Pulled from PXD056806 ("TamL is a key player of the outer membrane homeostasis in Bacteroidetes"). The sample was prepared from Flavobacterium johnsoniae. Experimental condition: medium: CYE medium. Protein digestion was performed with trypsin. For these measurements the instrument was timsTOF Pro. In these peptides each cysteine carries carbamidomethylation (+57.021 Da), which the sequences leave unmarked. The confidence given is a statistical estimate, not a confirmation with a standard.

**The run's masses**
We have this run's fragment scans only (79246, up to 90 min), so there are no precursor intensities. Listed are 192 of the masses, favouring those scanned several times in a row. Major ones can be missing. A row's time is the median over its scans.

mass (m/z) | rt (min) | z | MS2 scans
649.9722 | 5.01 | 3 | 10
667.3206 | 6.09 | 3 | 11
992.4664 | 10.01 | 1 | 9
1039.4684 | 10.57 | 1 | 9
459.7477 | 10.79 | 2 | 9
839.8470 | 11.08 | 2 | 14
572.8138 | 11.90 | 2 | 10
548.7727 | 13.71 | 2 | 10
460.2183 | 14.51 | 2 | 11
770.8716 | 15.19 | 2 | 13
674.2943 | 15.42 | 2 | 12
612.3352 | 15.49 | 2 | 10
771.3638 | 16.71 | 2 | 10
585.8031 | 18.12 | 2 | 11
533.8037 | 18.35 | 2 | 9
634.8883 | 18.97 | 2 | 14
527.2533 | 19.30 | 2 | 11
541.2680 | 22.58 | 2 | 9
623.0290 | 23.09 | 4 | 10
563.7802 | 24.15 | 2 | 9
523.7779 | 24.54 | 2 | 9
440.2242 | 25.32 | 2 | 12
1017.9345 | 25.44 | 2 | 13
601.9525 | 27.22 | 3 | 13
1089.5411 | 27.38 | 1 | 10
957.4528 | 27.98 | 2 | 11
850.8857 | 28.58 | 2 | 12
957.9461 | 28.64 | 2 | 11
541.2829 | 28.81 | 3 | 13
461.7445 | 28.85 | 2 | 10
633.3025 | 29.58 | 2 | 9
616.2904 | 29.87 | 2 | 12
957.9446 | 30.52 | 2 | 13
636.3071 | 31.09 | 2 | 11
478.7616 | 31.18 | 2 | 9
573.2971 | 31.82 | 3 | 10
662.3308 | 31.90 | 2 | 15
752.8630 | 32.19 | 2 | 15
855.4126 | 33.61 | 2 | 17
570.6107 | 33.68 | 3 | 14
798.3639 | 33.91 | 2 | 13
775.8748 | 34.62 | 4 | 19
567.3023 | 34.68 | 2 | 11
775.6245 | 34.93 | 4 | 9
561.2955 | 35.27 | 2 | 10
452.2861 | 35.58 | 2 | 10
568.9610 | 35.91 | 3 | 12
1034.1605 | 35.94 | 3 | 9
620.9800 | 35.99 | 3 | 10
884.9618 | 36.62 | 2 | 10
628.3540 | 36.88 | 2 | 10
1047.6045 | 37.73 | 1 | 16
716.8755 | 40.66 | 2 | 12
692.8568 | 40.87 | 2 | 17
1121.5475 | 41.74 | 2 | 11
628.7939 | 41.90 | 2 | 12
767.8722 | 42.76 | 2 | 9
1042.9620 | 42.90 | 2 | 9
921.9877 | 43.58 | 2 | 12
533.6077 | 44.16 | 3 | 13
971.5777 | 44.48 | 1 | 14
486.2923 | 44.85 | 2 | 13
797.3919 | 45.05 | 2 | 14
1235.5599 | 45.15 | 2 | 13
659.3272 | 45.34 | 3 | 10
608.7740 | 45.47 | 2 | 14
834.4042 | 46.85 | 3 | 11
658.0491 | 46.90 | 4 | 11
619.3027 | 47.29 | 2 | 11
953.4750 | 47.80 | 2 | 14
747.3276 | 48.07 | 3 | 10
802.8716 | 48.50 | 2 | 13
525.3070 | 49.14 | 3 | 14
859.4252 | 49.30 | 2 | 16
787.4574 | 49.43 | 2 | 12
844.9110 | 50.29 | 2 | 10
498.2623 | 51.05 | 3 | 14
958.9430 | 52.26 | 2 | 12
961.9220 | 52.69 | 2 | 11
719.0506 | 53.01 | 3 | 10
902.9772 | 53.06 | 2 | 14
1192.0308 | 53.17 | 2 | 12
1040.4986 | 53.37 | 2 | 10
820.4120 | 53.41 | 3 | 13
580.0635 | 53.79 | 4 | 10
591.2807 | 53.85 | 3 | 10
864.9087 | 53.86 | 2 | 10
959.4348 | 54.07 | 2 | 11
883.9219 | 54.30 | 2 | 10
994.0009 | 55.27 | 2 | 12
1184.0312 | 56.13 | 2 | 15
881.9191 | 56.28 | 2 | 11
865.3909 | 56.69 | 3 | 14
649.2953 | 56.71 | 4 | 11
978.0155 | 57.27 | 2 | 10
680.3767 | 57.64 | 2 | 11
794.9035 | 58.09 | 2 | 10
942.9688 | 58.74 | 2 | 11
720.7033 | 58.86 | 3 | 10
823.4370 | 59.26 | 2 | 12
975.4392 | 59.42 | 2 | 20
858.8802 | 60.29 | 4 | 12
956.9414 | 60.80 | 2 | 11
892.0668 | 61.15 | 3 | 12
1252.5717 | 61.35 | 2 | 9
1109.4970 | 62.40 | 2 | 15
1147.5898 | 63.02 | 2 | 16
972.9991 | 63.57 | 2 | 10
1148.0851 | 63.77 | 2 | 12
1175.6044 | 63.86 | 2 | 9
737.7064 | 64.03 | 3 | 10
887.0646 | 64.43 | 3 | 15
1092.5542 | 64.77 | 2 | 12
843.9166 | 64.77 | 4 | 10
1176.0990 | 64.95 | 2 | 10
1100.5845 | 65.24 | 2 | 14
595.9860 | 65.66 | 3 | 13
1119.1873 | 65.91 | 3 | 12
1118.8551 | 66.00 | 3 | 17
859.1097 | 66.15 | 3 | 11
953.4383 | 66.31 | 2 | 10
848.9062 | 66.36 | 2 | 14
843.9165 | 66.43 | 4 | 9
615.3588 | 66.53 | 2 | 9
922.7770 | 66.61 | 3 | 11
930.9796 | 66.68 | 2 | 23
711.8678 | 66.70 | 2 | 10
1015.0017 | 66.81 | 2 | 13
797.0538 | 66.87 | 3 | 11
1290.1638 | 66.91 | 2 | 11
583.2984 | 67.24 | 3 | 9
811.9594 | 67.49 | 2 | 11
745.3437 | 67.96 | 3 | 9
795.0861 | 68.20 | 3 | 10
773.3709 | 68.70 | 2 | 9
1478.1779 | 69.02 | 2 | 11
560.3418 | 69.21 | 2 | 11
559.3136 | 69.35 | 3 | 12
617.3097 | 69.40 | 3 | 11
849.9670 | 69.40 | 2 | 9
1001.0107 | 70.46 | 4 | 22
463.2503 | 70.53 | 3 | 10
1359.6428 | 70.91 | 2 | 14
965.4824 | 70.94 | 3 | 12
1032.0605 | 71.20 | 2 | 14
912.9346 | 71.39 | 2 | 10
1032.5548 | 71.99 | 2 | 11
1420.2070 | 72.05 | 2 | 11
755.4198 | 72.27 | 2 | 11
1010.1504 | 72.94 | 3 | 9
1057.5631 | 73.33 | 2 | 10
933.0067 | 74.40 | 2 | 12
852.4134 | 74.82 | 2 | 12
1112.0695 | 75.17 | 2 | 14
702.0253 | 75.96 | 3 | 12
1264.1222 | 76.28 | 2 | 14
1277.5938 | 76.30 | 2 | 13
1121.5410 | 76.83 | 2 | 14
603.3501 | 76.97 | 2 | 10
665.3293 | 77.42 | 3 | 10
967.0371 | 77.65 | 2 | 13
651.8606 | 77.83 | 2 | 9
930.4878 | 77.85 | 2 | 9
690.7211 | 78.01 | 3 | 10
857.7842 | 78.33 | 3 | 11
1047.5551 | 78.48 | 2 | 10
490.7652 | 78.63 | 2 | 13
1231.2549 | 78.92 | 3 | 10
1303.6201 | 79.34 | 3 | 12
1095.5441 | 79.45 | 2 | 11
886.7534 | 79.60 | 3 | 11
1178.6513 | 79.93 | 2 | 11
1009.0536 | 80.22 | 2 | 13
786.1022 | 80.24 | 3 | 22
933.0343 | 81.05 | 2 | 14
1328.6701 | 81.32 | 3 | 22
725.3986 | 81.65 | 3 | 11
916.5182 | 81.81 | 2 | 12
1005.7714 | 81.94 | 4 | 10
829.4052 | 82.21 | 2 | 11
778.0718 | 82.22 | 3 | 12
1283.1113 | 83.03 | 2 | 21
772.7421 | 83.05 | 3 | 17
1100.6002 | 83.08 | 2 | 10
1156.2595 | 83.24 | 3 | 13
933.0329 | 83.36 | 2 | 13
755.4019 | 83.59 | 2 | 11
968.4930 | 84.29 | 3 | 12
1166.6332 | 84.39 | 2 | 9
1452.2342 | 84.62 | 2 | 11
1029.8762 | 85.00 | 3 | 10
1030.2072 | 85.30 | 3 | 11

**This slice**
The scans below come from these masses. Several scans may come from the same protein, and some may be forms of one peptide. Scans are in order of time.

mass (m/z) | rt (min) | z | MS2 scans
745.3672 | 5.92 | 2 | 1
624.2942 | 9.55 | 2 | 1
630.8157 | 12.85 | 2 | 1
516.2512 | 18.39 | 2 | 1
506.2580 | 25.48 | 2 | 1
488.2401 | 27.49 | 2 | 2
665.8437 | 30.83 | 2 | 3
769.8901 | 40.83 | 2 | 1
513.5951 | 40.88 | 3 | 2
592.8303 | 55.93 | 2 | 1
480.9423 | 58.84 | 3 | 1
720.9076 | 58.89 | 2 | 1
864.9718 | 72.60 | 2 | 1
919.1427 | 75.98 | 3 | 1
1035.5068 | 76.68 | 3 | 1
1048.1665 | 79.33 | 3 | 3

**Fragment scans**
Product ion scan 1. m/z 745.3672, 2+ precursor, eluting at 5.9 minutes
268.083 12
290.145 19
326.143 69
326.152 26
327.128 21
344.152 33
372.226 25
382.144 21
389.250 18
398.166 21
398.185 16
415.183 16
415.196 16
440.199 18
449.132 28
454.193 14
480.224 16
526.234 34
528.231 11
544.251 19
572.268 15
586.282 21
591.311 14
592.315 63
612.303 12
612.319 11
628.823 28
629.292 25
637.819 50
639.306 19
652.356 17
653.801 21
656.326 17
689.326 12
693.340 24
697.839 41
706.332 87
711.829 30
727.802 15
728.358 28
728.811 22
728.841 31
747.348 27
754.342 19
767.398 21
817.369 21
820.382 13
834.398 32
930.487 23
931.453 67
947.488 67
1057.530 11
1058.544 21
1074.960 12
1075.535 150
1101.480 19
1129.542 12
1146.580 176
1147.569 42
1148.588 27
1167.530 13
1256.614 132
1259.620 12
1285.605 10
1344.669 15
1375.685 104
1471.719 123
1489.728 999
Peptide: NTQAGALQDSDKNK
Confidence: 99%
Protein: Protein involved in gliding motility SprA (SAMN05444388_101261, A0A1M5G5I4)
Fragment matches:
| m/z | ion |
|---|---|
| 326.143 | b3-H2O |
| 327.128 | b3-NH3 |
| 344.152 | b3 |
| 372.226 | y3-NH3 |
| 389.250 | y3 |
| 398.166 | b4-NH3 |
| 415.196 | b4 |
| 526.234 | b6-NH3 |
| 591.311 | y5 |
| 628.823 | y12-H2O^2 |
| 637.819 | y12^2 |
| 639.306 | b7-NH3 |
| 656.326 | b7 |
| 706.332 | y6 |
| 817.369 | y7-NH3 |
| 834.398 | y7 |
| 947.488 | y8 |
| 1057.530 | y10-H2O |
| 1075.535 | y10 |
| 1101.480 | b11 |
| 1129.542 | y11-NH3 |
| 1146.580 | y11 |
| 1256.614 | y12-H2O |
| 1375.685 | y13 |
| 1489.728 | prec |

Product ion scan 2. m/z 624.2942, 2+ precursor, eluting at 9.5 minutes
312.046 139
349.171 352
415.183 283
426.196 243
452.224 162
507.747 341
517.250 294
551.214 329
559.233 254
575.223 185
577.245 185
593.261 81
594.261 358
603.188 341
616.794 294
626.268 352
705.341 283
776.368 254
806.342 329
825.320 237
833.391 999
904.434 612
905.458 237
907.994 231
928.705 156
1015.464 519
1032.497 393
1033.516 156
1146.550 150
Against scan 1, this peptide measures about 242.15 Da lighter. Moved by the same mass: scan 1's y5 to 349.171 (y3 here), y8 to 705.341 (y6 here), y10 to 833.391 (y8 here), y11 to 904.434 (y9 here).
Peptide: NTQAGALQDSDK
Confidence: 99%
Protein: Protein involved in gliding motility SprA (SAMN05444388_101261, A0A1M5G5I4)
Fragment matches:
| m/z | ion |
|---|---|
| 349.171 | y3 |
| 507.747 | y10-H2O^2 |
| 575.223 | y5-NH3 |
| 705.341 | y6 |
| 776.368 | y7 |
| 833.391 | y8 |
| 904.434 | y9 |
| 1015.464 | y10-NH3 |
| 1032.497 | y10 |

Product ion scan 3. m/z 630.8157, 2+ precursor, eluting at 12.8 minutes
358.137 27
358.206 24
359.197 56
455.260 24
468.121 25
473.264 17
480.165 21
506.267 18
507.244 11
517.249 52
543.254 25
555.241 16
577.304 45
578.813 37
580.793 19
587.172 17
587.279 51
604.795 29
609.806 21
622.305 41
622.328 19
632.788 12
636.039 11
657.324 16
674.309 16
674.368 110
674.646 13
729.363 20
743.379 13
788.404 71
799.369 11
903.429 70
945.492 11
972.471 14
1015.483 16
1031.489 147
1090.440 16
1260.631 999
Peptide: TKQDNPAFSPR
Confidence: 90%
Protein: Protein involved in gliding motility SprA (SAMN05444388_101261, A0A1M5G5I4)
Fragment matches:
| m/z | ion |
|---|---|
| 358.137 | internal QDN |
| 358.206 | b3 |
| 359.197 | y3 |
| 506.267 | y4 |
| 507.244 | y9-H2O^2 |
| 577.304 | y5 |
| 587.279 | b5 |
| 622.305 | prec-NH3^2 |
| 657.324 | y6-NH3 |
| 674.368 | y6 |
| 788.404 | y7 |
| 903.429 | y8 |
| 1031.489 | y9 |
| 1260.631 | prec |

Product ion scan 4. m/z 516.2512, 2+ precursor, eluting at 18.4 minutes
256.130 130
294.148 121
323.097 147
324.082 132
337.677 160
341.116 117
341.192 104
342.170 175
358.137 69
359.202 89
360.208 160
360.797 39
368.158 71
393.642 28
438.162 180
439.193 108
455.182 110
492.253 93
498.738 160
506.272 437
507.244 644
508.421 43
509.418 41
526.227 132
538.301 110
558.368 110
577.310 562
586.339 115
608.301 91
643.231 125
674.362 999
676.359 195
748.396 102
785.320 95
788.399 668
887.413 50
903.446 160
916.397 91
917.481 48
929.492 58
Against scan 3, the neutral mass is about 229.13 Da lighter. Shared peaks include that scan's y3, y4, y5, y6, y7 and y8.
Peptide: QDNPAFSPR
Confidence: 99%
Protein: Protein involved in gliding motility SprA (SAMN05444388_101261, A0A1M5G5I4)
Fragment matches:
| m/z | ion |
|---|---|
| 341.192 | y3-H2O |
| 358.137 | b3 |
| 359.202 | y3 |
| 438.162 | b4-NH3 |
| 455.182 | b4 |
| 506.272 | y4 |
| 507.244 | prec-H2O^2 |
| 526.227 | b5 |
| 577.310 | y5 |
| 674.362 | y6 |
| 788.399 | y7 |
| 903.446 | y8 |

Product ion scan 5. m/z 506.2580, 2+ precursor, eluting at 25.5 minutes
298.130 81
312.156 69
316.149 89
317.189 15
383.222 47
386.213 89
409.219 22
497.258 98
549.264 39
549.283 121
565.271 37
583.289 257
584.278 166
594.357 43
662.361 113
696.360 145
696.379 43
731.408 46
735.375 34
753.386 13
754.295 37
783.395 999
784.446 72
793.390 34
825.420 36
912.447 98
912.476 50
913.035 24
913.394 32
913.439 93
Peptide: VESLSSYAR
Confidence: 99%
Protein: UvrABC system protein A (SAMN05444388_105175, A0A1M7BNG6)
Fragment matches:
| m/z | ion |
|---|---|
| 316.149 | b3 |
| 409.219 | y3 |
| 497.258 | prec-H2O^2 |
| 565.271 | y5-H2O |
| 583.289 | y5 |
| 696.360 | y6 |
| 783.395 | y7 |
| 912.447 | y8 |

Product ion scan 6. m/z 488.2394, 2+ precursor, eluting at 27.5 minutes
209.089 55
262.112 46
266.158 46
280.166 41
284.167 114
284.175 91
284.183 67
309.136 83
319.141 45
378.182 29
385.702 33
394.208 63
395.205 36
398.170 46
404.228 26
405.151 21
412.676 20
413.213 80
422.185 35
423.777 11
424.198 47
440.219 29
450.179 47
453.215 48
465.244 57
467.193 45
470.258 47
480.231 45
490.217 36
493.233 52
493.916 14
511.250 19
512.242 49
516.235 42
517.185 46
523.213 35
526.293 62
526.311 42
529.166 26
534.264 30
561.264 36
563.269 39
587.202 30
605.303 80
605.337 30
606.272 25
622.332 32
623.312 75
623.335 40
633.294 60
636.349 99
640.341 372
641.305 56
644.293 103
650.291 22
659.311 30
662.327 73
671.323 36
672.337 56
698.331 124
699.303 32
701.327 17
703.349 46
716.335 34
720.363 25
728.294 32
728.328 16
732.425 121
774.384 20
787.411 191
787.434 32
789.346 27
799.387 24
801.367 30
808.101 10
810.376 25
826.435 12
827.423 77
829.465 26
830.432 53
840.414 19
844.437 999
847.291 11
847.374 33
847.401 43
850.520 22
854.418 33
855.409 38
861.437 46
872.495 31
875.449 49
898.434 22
Peptide: MGFNIEHK
Confidence: 99%
Protein: Protein involved in gliding motility SprA (SAMN05444388_101261, A0A1M5G5I4)
Fragment matches:
| m/z | ion |
|---|---|
| 284.175 | y2 |
| 319.141 | internal GFN |
| 385.702 | y6-NH3^2 |
| 394.208 | y6^2 |
| 395.205 | y3-H2O |
| 413.213 | y3 |
| 422.185 | a4 |
| 450.179 | b4 |
| 526.293 | y4 |
| 563.269 | b5 |
| 622.332 | y5-H2O |
| 623.312 | y5-NH3 |
| 640.341 | y5 |
| 787.411 | y6 |
| 826.435 | y7-H2O |
| 844.437 | y7 |

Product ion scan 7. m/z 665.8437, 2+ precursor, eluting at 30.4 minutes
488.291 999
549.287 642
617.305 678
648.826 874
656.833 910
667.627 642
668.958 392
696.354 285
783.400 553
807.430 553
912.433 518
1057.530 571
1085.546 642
Relative to scan 5, the neutral mass is about 319.17 Da heavier. Recurring here: scan 5's y6, y7 and y8.
Peptide: RYVESLSSYAR
Confidence: 90%
Protein: UvrABC system protein A (SAMN05444388_105175, A0A1M7BNG6)
Fragment matches:
| m/z | ion |
|---|---|
| 617.305 | b5-H2O |
| 656.833 | prec-H2O^2 |
| 696.354 | y6 |
| 783.400 | y7 |
| 912.433 | y8 |
| 1057.530 | a9 |
| 1085.546 | b9 |

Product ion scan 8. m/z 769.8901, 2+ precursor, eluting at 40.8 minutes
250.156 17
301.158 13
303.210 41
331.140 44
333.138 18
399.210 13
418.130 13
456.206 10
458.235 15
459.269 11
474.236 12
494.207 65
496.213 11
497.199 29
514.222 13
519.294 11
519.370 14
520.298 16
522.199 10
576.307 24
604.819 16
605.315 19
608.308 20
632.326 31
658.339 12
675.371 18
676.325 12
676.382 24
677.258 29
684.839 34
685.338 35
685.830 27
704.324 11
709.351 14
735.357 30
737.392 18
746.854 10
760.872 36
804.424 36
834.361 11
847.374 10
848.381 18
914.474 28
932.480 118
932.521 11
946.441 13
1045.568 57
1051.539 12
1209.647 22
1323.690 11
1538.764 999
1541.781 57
Peptide: GICYLQEVGTDKR
Confidence: 99%
Protein: UvrABC system protein A (SAMN05444388_105175, A0A1M7BNG6)
Fragment matches:
| m/z | ion |
|---|---|
| 303.210 | y2 |
| 331.140 | b3 |
| 458.235 | y8-NH3^2 |
| 494.207 | b4 |
| 519.294 | y4 |
| 576.307 | y5 |
| 604.819 | y10^2 |
| 605.315 | y10^2 13C |
| 658.339 | y6-NH3 |
| 675.371 | y6 |
| 676.325 | y11-NH3^2 |
| 684.839 | y11^2 |
| 685.338 | y11^2 13C |
| 735.357 | b6 |
| 760.872 | prec-H2O^2 |
| 804.424 | y7 |
| 847.374 | b7-NH3 |
| 914.474 | y8-H2O |
| 932.480 | y8 |
| 946.441 | b8-NH3 |
| 1045.568 | y9 |
| 1538.764 | prec |

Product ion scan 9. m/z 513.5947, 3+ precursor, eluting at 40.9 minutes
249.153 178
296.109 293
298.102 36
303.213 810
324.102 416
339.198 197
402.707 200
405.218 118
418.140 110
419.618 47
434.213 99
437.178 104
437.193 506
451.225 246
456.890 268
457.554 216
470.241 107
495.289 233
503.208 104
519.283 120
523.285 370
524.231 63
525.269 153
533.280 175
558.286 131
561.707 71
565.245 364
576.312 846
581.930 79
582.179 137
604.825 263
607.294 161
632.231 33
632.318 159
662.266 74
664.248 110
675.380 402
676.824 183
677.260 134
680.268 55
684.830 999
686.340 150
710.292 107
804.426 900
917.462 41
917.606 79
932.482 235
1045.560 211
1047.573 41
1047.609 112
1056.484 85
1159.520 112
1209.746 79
The same neutral mass as scan 8, in a different charge state and at about the same time. The peaks in common include scan 8's y4, y5, y6, y7, y8, y9, y10^2 and y11^2.
Peptide: GICYLQEVGTDKR
Confidence: 99%
Protein: UvrABC system protein A (SAMN05444388_105175, A0A1M7BNG6)
Fragment matches:
| m/z | ion |
|---|---|
| 296.109 | internal CY-CO |
| 303.213 | y2 |
| 324.102 | internal CY |
| 402.707 | y7^2 |
| 456.890 | y11^3 |
| 519.283 | y4 |
| 523.285 | y9^2 |
| 565.245 | internal CYLQ |
| 576.312 | y5 |
| 604.825 | y10^2 |
| 607.294 | b5 |
| 675.380 | y6 |
| 684.830 | y11^2 |
| 804.426 | y7 |
| 932.482 | y8 |
| 1045.560 | y9 |

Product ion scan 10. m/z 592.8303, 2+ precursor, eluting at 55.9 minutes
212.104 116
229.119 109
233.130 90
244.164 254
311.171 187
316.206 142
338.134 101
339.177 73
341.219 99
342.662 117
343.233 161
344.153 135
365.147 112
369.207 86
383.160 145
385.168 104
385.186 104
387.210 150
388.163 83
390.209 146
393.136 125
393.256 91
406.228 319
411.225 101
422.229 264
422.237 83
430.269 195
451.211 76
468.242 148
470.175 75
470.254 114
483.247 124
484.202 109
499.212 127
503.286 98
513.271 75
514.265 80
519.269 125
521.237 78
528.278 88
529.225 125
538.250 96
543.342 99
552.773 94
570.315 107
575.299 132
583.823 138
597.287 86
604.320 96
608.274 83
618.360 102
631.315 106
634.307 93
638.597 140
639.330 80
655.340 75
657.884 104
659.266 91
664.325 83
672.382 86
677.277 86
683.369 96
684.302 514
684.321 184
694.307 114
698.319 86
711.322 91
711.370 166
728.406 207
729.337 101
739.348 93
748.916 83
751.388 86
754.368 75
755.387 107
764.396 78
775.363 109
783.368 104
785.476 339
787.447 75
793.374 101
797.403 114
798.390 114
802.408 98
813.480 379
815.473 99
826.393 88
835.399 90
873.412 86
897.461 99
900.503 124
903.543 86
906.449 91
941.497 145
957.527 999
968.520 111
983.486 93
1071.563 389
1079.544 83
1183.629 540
Peptide: LNGDLEISVPK
Confidence: 99%
Protein: UvrABC system protein A (SAMN05444388_105175, A0A1M7BNG6)
Fragment matches:
| m/z | ion |
|---|---|
| 244.164 | y2 |
| 343.233 | y3 |
| 383.160 | b4-NH3 |
| 430.269 | y4 |
| 470.254 | y9-H2O^2 |
| 513.271 | b5 |
| 543.342 | y5 |
| 583.823 | prec-H2O^2 |
| 672.382 | y6 |
| 755.387 | b7 |
| 785.476 | y7 |
| 900.503 | y8 |
| 941.497 | b9 |
| 957.527 | y9 |
| 1071.563 | y10 |

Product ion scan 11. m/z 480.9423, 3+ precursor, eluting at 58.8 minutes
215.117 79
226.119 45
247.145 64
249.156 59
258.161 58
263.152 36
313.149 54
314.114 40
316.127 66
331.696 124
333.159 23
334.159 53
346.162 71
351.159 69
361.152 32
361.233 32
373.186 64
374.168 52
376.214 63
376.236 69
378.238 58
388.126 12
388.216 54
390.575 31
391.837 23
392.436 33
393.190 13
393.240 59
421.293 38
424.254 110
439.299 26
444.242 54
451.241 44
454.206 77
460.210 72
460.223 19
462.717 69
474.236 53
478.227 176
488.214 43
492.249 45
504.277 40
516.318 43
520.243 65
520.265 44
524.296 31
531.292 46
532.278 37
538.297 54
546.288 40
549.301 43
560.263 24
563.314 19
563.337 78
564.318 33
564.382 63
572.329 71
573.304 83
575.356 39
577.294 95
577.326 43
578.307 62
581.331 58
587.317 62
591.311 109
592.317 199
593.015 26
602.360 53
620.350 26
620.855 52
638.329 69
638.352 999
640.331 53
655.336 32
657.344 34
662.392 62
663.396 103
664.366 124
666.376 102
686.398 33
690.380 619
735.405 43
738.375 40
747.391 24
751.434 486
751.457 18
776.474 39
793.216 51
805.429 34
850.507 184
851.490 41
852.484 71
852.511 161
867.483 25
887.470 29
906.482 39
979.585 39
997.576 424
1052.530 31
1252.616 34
Peptide: ISDKFVIGGTYLK
Confidence: 99%
Protein: Protein involved in gliding motility SprA (SAMN05444388_101261, A0A1M5G5I4)
Fragment matches:
| m/z | ion |
|---|---|
| 247.145 | internal FV |
| 376.214 | y7^2 |
| 444.242 | b4 |
| 478.227 | internal SDKF |
| 563.314 | y5-H2O |
| 563.337 | y10^2 |
| 573.304 | b5-H2O |
| 581.331 | y5 |
| 591.311 | b5 |
| 620.350 | y6-H2O |
| 620.855 | y11^2 |
| 638.352 | y6 |
| 664.366 | y12^2 |
| 690.380 | b6 |
| 751.434 | y7 |
| 850.507 | y8 |
| 997.576 | y9 |

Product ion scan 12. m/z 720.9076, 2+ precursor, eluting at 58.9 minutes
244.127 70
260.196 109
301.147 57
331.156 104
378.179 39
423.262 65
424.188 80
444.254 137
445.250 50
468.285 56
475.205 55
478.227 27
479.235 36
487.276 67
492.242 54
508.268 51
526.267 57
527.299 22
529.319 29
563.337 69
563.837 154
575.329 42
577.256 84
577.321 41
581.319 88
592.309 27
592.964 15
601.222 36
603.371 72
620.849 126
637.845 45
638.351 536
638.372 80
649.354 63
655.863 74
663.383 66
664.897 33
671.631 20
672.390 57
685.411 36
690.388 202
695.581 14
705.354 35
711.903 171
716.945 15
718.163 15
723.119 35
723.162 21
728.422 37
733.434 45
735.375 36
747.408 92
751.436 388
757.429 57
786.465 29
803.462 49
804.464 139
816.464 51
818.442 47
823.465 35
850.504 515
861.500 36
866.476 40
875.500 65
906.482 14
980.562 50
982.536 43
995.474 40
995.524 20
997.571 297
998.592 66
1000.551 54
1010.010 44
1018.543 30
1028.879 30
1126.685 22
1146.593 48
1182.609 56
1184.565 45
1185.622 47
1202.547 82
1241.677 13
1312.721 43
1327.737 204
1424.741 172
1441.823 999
Same neutral mass as scan 11, at another charge and at about the same time. The peaks in common include that scan's b6, y5, y6, y7, y8, y9, y10^2 and y11^2.
Peptide: ISDKFVIGGTYLK
Confidence: 99%
Protein: Protein involved in gliding motility SprA (SAMN05444388_101261, A0A1M5G5I4)
Fragment matches:
| m/z | ion |
|---|---|
| 244.127 | internal DK |
| 260.196 | y2 |
| 423.262 | y3 |
| 478.227 | internal SDKF |
| 563.337 | y10^2 |
| 581.319 | y5 |
| 620.849 | y11^2 |
| 638.351 | y6 |
| 655.863 | y12-NH3^2 |
| 690.388 | b6 |
| 711.903 | prec-H2O^2 |
| 733.434 | y7-H2O |
| 751.436 | y7 |
| 803.462 | b7 |
| 850.504 | y8 |
| 980.562 | y9-NH3 |
| 997.571 | y9 |
| 1000.551 | b10-H2O |
| 1018.543 | b10 |
| 1327.737 | y12 |

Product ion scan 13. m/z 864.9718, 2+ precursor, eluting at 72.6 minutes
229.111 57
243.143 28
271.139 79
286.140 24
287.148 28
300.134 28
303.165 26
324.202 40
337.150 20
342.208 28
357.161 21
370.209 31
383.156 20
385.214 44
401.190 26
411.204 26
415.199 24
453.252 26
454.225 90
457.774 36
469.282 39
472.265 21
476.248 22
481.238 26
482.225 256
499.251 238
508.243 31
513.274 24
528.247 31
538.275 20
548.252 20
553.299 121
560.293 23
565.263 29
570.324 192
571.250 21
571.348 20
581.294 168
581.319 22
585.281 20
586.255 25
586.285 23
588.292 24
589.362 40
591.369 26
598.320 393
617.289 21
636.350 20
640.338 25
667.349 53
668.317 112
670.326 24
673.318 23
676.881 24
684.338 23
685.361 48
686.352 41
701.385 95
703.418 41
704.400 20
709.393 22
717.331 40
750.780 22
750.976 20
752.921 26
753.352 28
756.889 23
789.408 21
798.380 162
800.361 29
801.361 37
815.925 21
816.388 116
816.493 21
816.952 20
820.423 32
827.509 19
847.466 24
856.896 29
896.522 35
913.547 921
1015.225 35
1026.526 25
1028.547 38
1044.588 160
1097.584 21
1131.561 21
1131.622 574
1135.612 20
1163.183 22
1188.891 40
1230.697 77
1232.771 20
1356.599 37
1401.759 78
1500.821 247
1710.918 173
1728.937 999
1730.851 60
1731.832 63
Peptide: VEVGNVSMPLNSTLIR
Confidence: 99%
Protein: Protein involved in gliding motility SprA (SAMN05444388_101261, A0A1M5G5I4)
Fragment matches:
| m/z | ion |
|---|---|
| 271.139 | internal VGN |
| 286.140 | internal EVG |
| 370.209 | internal VGNV |
| 385.214 | b4 |
| 415.199 | internal VSMP |
| 481.238 | b5-H2O |
| 482.225 | b5-NH3 |
| 499.251 | b5 |
| 570.324 | a6 |
| 571.348 | y5-H2O |
| 581.294 | b6-NH3 |
| 589.362 | y5 |
| 598.320 | b6 |
| 667.349 | b7-H2O |
| 668.317 | b7-NH3 |
| 685.361 | b7 |
| 701.385 | y13^2 |
| 703.418 | y6 |
| 798.380 | b8-H2O |
| 816.388 | b8 |
| 816.493 | y7 |
| 896.522 | y8-NH3 |
| 913.547 | y8 |
| 1026.526 | b10 |
| 1044.588 | y9 |
| 1131.622 | y10 |
| 1230.697 | y11 |
| 1401.759 | y13 |
| 1500.821 | y14 |
| 1728.937 | prec |

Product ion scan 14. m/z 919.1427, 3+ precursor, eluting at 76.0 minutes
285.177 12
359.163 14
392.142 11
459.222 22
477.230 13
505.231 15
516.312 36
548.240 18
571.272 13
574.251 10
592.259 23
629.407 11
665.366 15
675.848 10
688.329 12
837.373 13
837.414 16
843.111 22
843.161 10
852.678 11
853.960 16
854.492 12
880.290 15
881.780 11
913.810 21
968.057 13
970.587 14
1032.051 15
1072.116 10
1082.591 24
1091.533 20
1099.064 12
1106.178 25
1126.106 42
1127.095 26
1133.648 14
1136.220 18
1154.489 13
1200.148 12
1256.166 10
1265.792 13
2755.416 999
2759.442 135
Peptide: LDEFSTENIHELDNKDILLIIDR
Confidence: 90%
Protein: UvrABC system protein A (SAMN05444388_105175, A0A1M7BNG6)
Fragment matches:
| m/z | ion |
|---|---|
| 477.230 | a4 |
| 505.231 | b4 |
| 516.312 | y4 |
| 574.251 | b5-H2O |
| 592.259 | b5 |
| 629.407 | y5 |
| 853.960 | y14^2 |
| 970.587 | y8 |
| 1032.051 | y17^2 |
| 1082.591 | y18^2 |
| 1126.106 | y19^2 |
| 2755.416 | prec |

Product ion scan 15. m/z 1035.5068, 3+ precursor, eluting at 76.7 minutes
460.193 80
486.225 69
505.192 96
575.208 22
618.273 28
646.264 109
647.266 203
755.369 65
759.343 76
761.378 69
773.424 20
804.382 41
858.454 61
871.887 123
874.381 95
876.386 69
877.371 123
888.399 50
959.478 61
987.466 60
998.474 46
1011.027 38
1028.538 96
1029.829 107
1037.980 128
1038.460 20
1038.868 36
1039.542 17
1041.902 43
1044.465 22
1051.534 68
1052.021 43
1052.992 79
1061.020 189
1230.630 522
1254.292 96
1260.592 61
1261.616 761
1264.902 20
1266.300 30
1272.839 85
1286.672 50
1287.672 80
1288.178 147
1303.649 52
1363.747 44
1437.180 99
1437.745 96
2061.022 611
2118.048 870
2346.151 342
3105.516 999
Peptide: CADWIIDLGPEGGENGGHLLAAGTPEDIVK
Confidence: 90%
Protein: UvrABC system protein A (SAMN05444388_105175, A0A1M7BNG6)
Fragment matches:
| m/z | ion |
|---|---|
| 618.273 | a5 |
| 646.264 | b5 |
| 759.343 | b6 |
| 858.454 | y8 |
| 874.381 | b7 |
| 987.466 | b8 |
| 1029.829 | prec-NH3^3 |
| 1044.465 | b9 |
| 1052.992 | b20^2 |
| 1286.672 | y26^2 |
| 1363.747 | y13 |
| 2061.022 | y21 |
| 2118.048 | y22 |
| 2346.151 | y24 |

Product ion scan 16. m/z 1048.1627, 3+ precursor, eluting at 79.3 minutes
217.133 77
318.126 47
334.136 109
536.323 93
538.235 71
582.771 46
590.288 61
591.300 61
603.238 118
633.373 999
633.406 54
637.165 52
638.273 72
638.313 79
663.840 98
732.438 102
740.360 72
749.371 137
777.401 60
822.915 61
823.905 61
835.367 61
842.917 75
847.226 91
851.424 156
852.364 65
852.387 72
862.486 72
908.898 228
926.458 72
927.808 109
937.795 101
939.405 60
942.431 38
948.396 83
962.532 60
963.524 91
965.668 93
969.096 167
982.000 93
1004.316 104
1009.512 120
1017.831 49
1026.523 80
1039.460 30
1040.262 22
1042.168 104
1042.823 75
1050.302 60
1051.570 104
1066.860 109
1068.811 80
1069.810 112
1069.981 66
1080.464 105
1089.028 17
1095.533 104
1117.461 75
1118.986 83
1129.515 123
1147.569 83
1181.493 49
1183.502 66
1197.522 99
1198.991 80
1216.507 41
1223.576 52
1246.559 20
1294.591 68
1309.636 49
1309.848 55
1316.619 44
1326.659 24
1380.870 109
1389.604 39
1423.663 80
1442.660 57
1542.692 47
Peptide: STYGQESVNNTIFGFNGNYSTEVPFLTR
Confidence: 90%
Protein: Protein involved in gliding motility SprA (SAMN05444388_101261, A0A1M5G5I4)
Fragment matches:
| m/z | ion |
|---|---|
| 334.136 | b3-H2O |
| 536.323 | y4 |
| 633.373 | y5 |
| 663.840 | y11^2 |
| 732.438 | y6 |
| 740.360 | y13-H2O^2 |
| 749.371 | y13^2 |
| 822.915 | y14^2 |
| 842.917 | y15-NH3^2 |
| 851.424 | y15^2 |
| 852.364 | b8 |
| 948.396 | b9-H2O |
| 962.532 | y8 |
| 1042.168 | prec-H2O^3 |
| 1080.464 | b10 |
| 1089.028 | y19^2 |
| 1181.493 | b11 |
| 1294.591 | b12 |
| 1309.636 | y11-NH3 |
| 1326.659 | y11 |
| 1423.663 | b13-H2O |

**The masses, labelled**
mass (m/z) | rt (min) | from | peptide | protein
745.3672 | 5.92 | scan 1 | NTQAGALQDSDKNK | Protein involved in gliding motility SprA (A0A1M5G5I4)
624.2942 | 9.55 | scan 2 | NTQAGALQDSDK | Protein involved in gliding motility SprA (A0A1M5G5I4)
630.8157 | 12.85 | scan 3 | TKQDNPAFSPR | Protein involved in gliding motility SprA (A0A1M5G5I4)
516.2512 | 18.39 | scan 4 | QDNPAFSPR | Protein involved in gliding motility SprA (A0A1M5G5I4)
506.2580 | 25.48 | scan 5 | VESLSSYAR | UvrABC system protein A (A0A1M7BNG6)
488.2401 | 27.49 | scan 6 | MGFNIEHK | Protein involved in gliding motility SprA (A0A1M5G5I4)
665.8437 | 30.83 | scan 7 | RYVESLSSYAR | UvrABC system protein A (A0A1M7BNG6)
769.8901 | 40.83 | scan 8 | GICYLQEVGTDKR | UvrABC system protein A (A0A1M7BNG6)
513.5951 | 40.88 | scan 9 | GICYLQEVGTDKR | UvrABC system protein A (A0A1M7BNG6)
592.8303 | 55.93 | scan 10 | LNGDLEISVPK | UvrABC system protein A (A0A1M7BNG6)
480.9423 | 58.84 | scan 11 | ISDKFVIGGTYLK | Protein involved in gliding motility SprA (A0A1M5G5I4)
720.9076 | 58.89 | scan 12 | ISDKFVIGGTYLK | Protein involved in gliding motility SprA (A0A1M5G5I4)
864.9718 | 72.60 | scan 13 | VEVGNVSMPLNSTLIR | Protein involved in gliding motility SprA (A0A1M5G5I4)
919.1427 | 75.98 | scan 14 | LDEFSTENIHELDNKDILLIIDR | UvrABC system protein A (A0A1M7BNG6)
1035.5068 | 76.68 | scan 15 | CADWIIDLGPEGGENGGHLLAAGTPEDIVK | UvrABC system protein A (A0A1M7BNG6)
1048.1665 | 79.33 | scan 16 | STYGQESVNNTIFGFNGNYSTEVPFLTR | Protein involved in gliding motility SprA (A0A1M5G5I4)

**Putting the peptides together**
- Scans 1, 2, 3, 4, 6, 11, 12, 13 and 16: 8 peptides of Protein involved in gliding motility SprA (SAMN05444388_101261, A0A1M5G5I4). These scans cover residues 152-162, 220-235, 662-675, 758-778 and 788-815 of its 2403 residues.
- Scans 5, 7, 8, 9, 10, 14 and 15: 6 peptides of UvrABC system protein A (SAMN05444388_105175, A0A1M7BNG6). These scans cover residues 62-72, 196-218, 244-256, 582-592 and 888-917 of its 931 residues.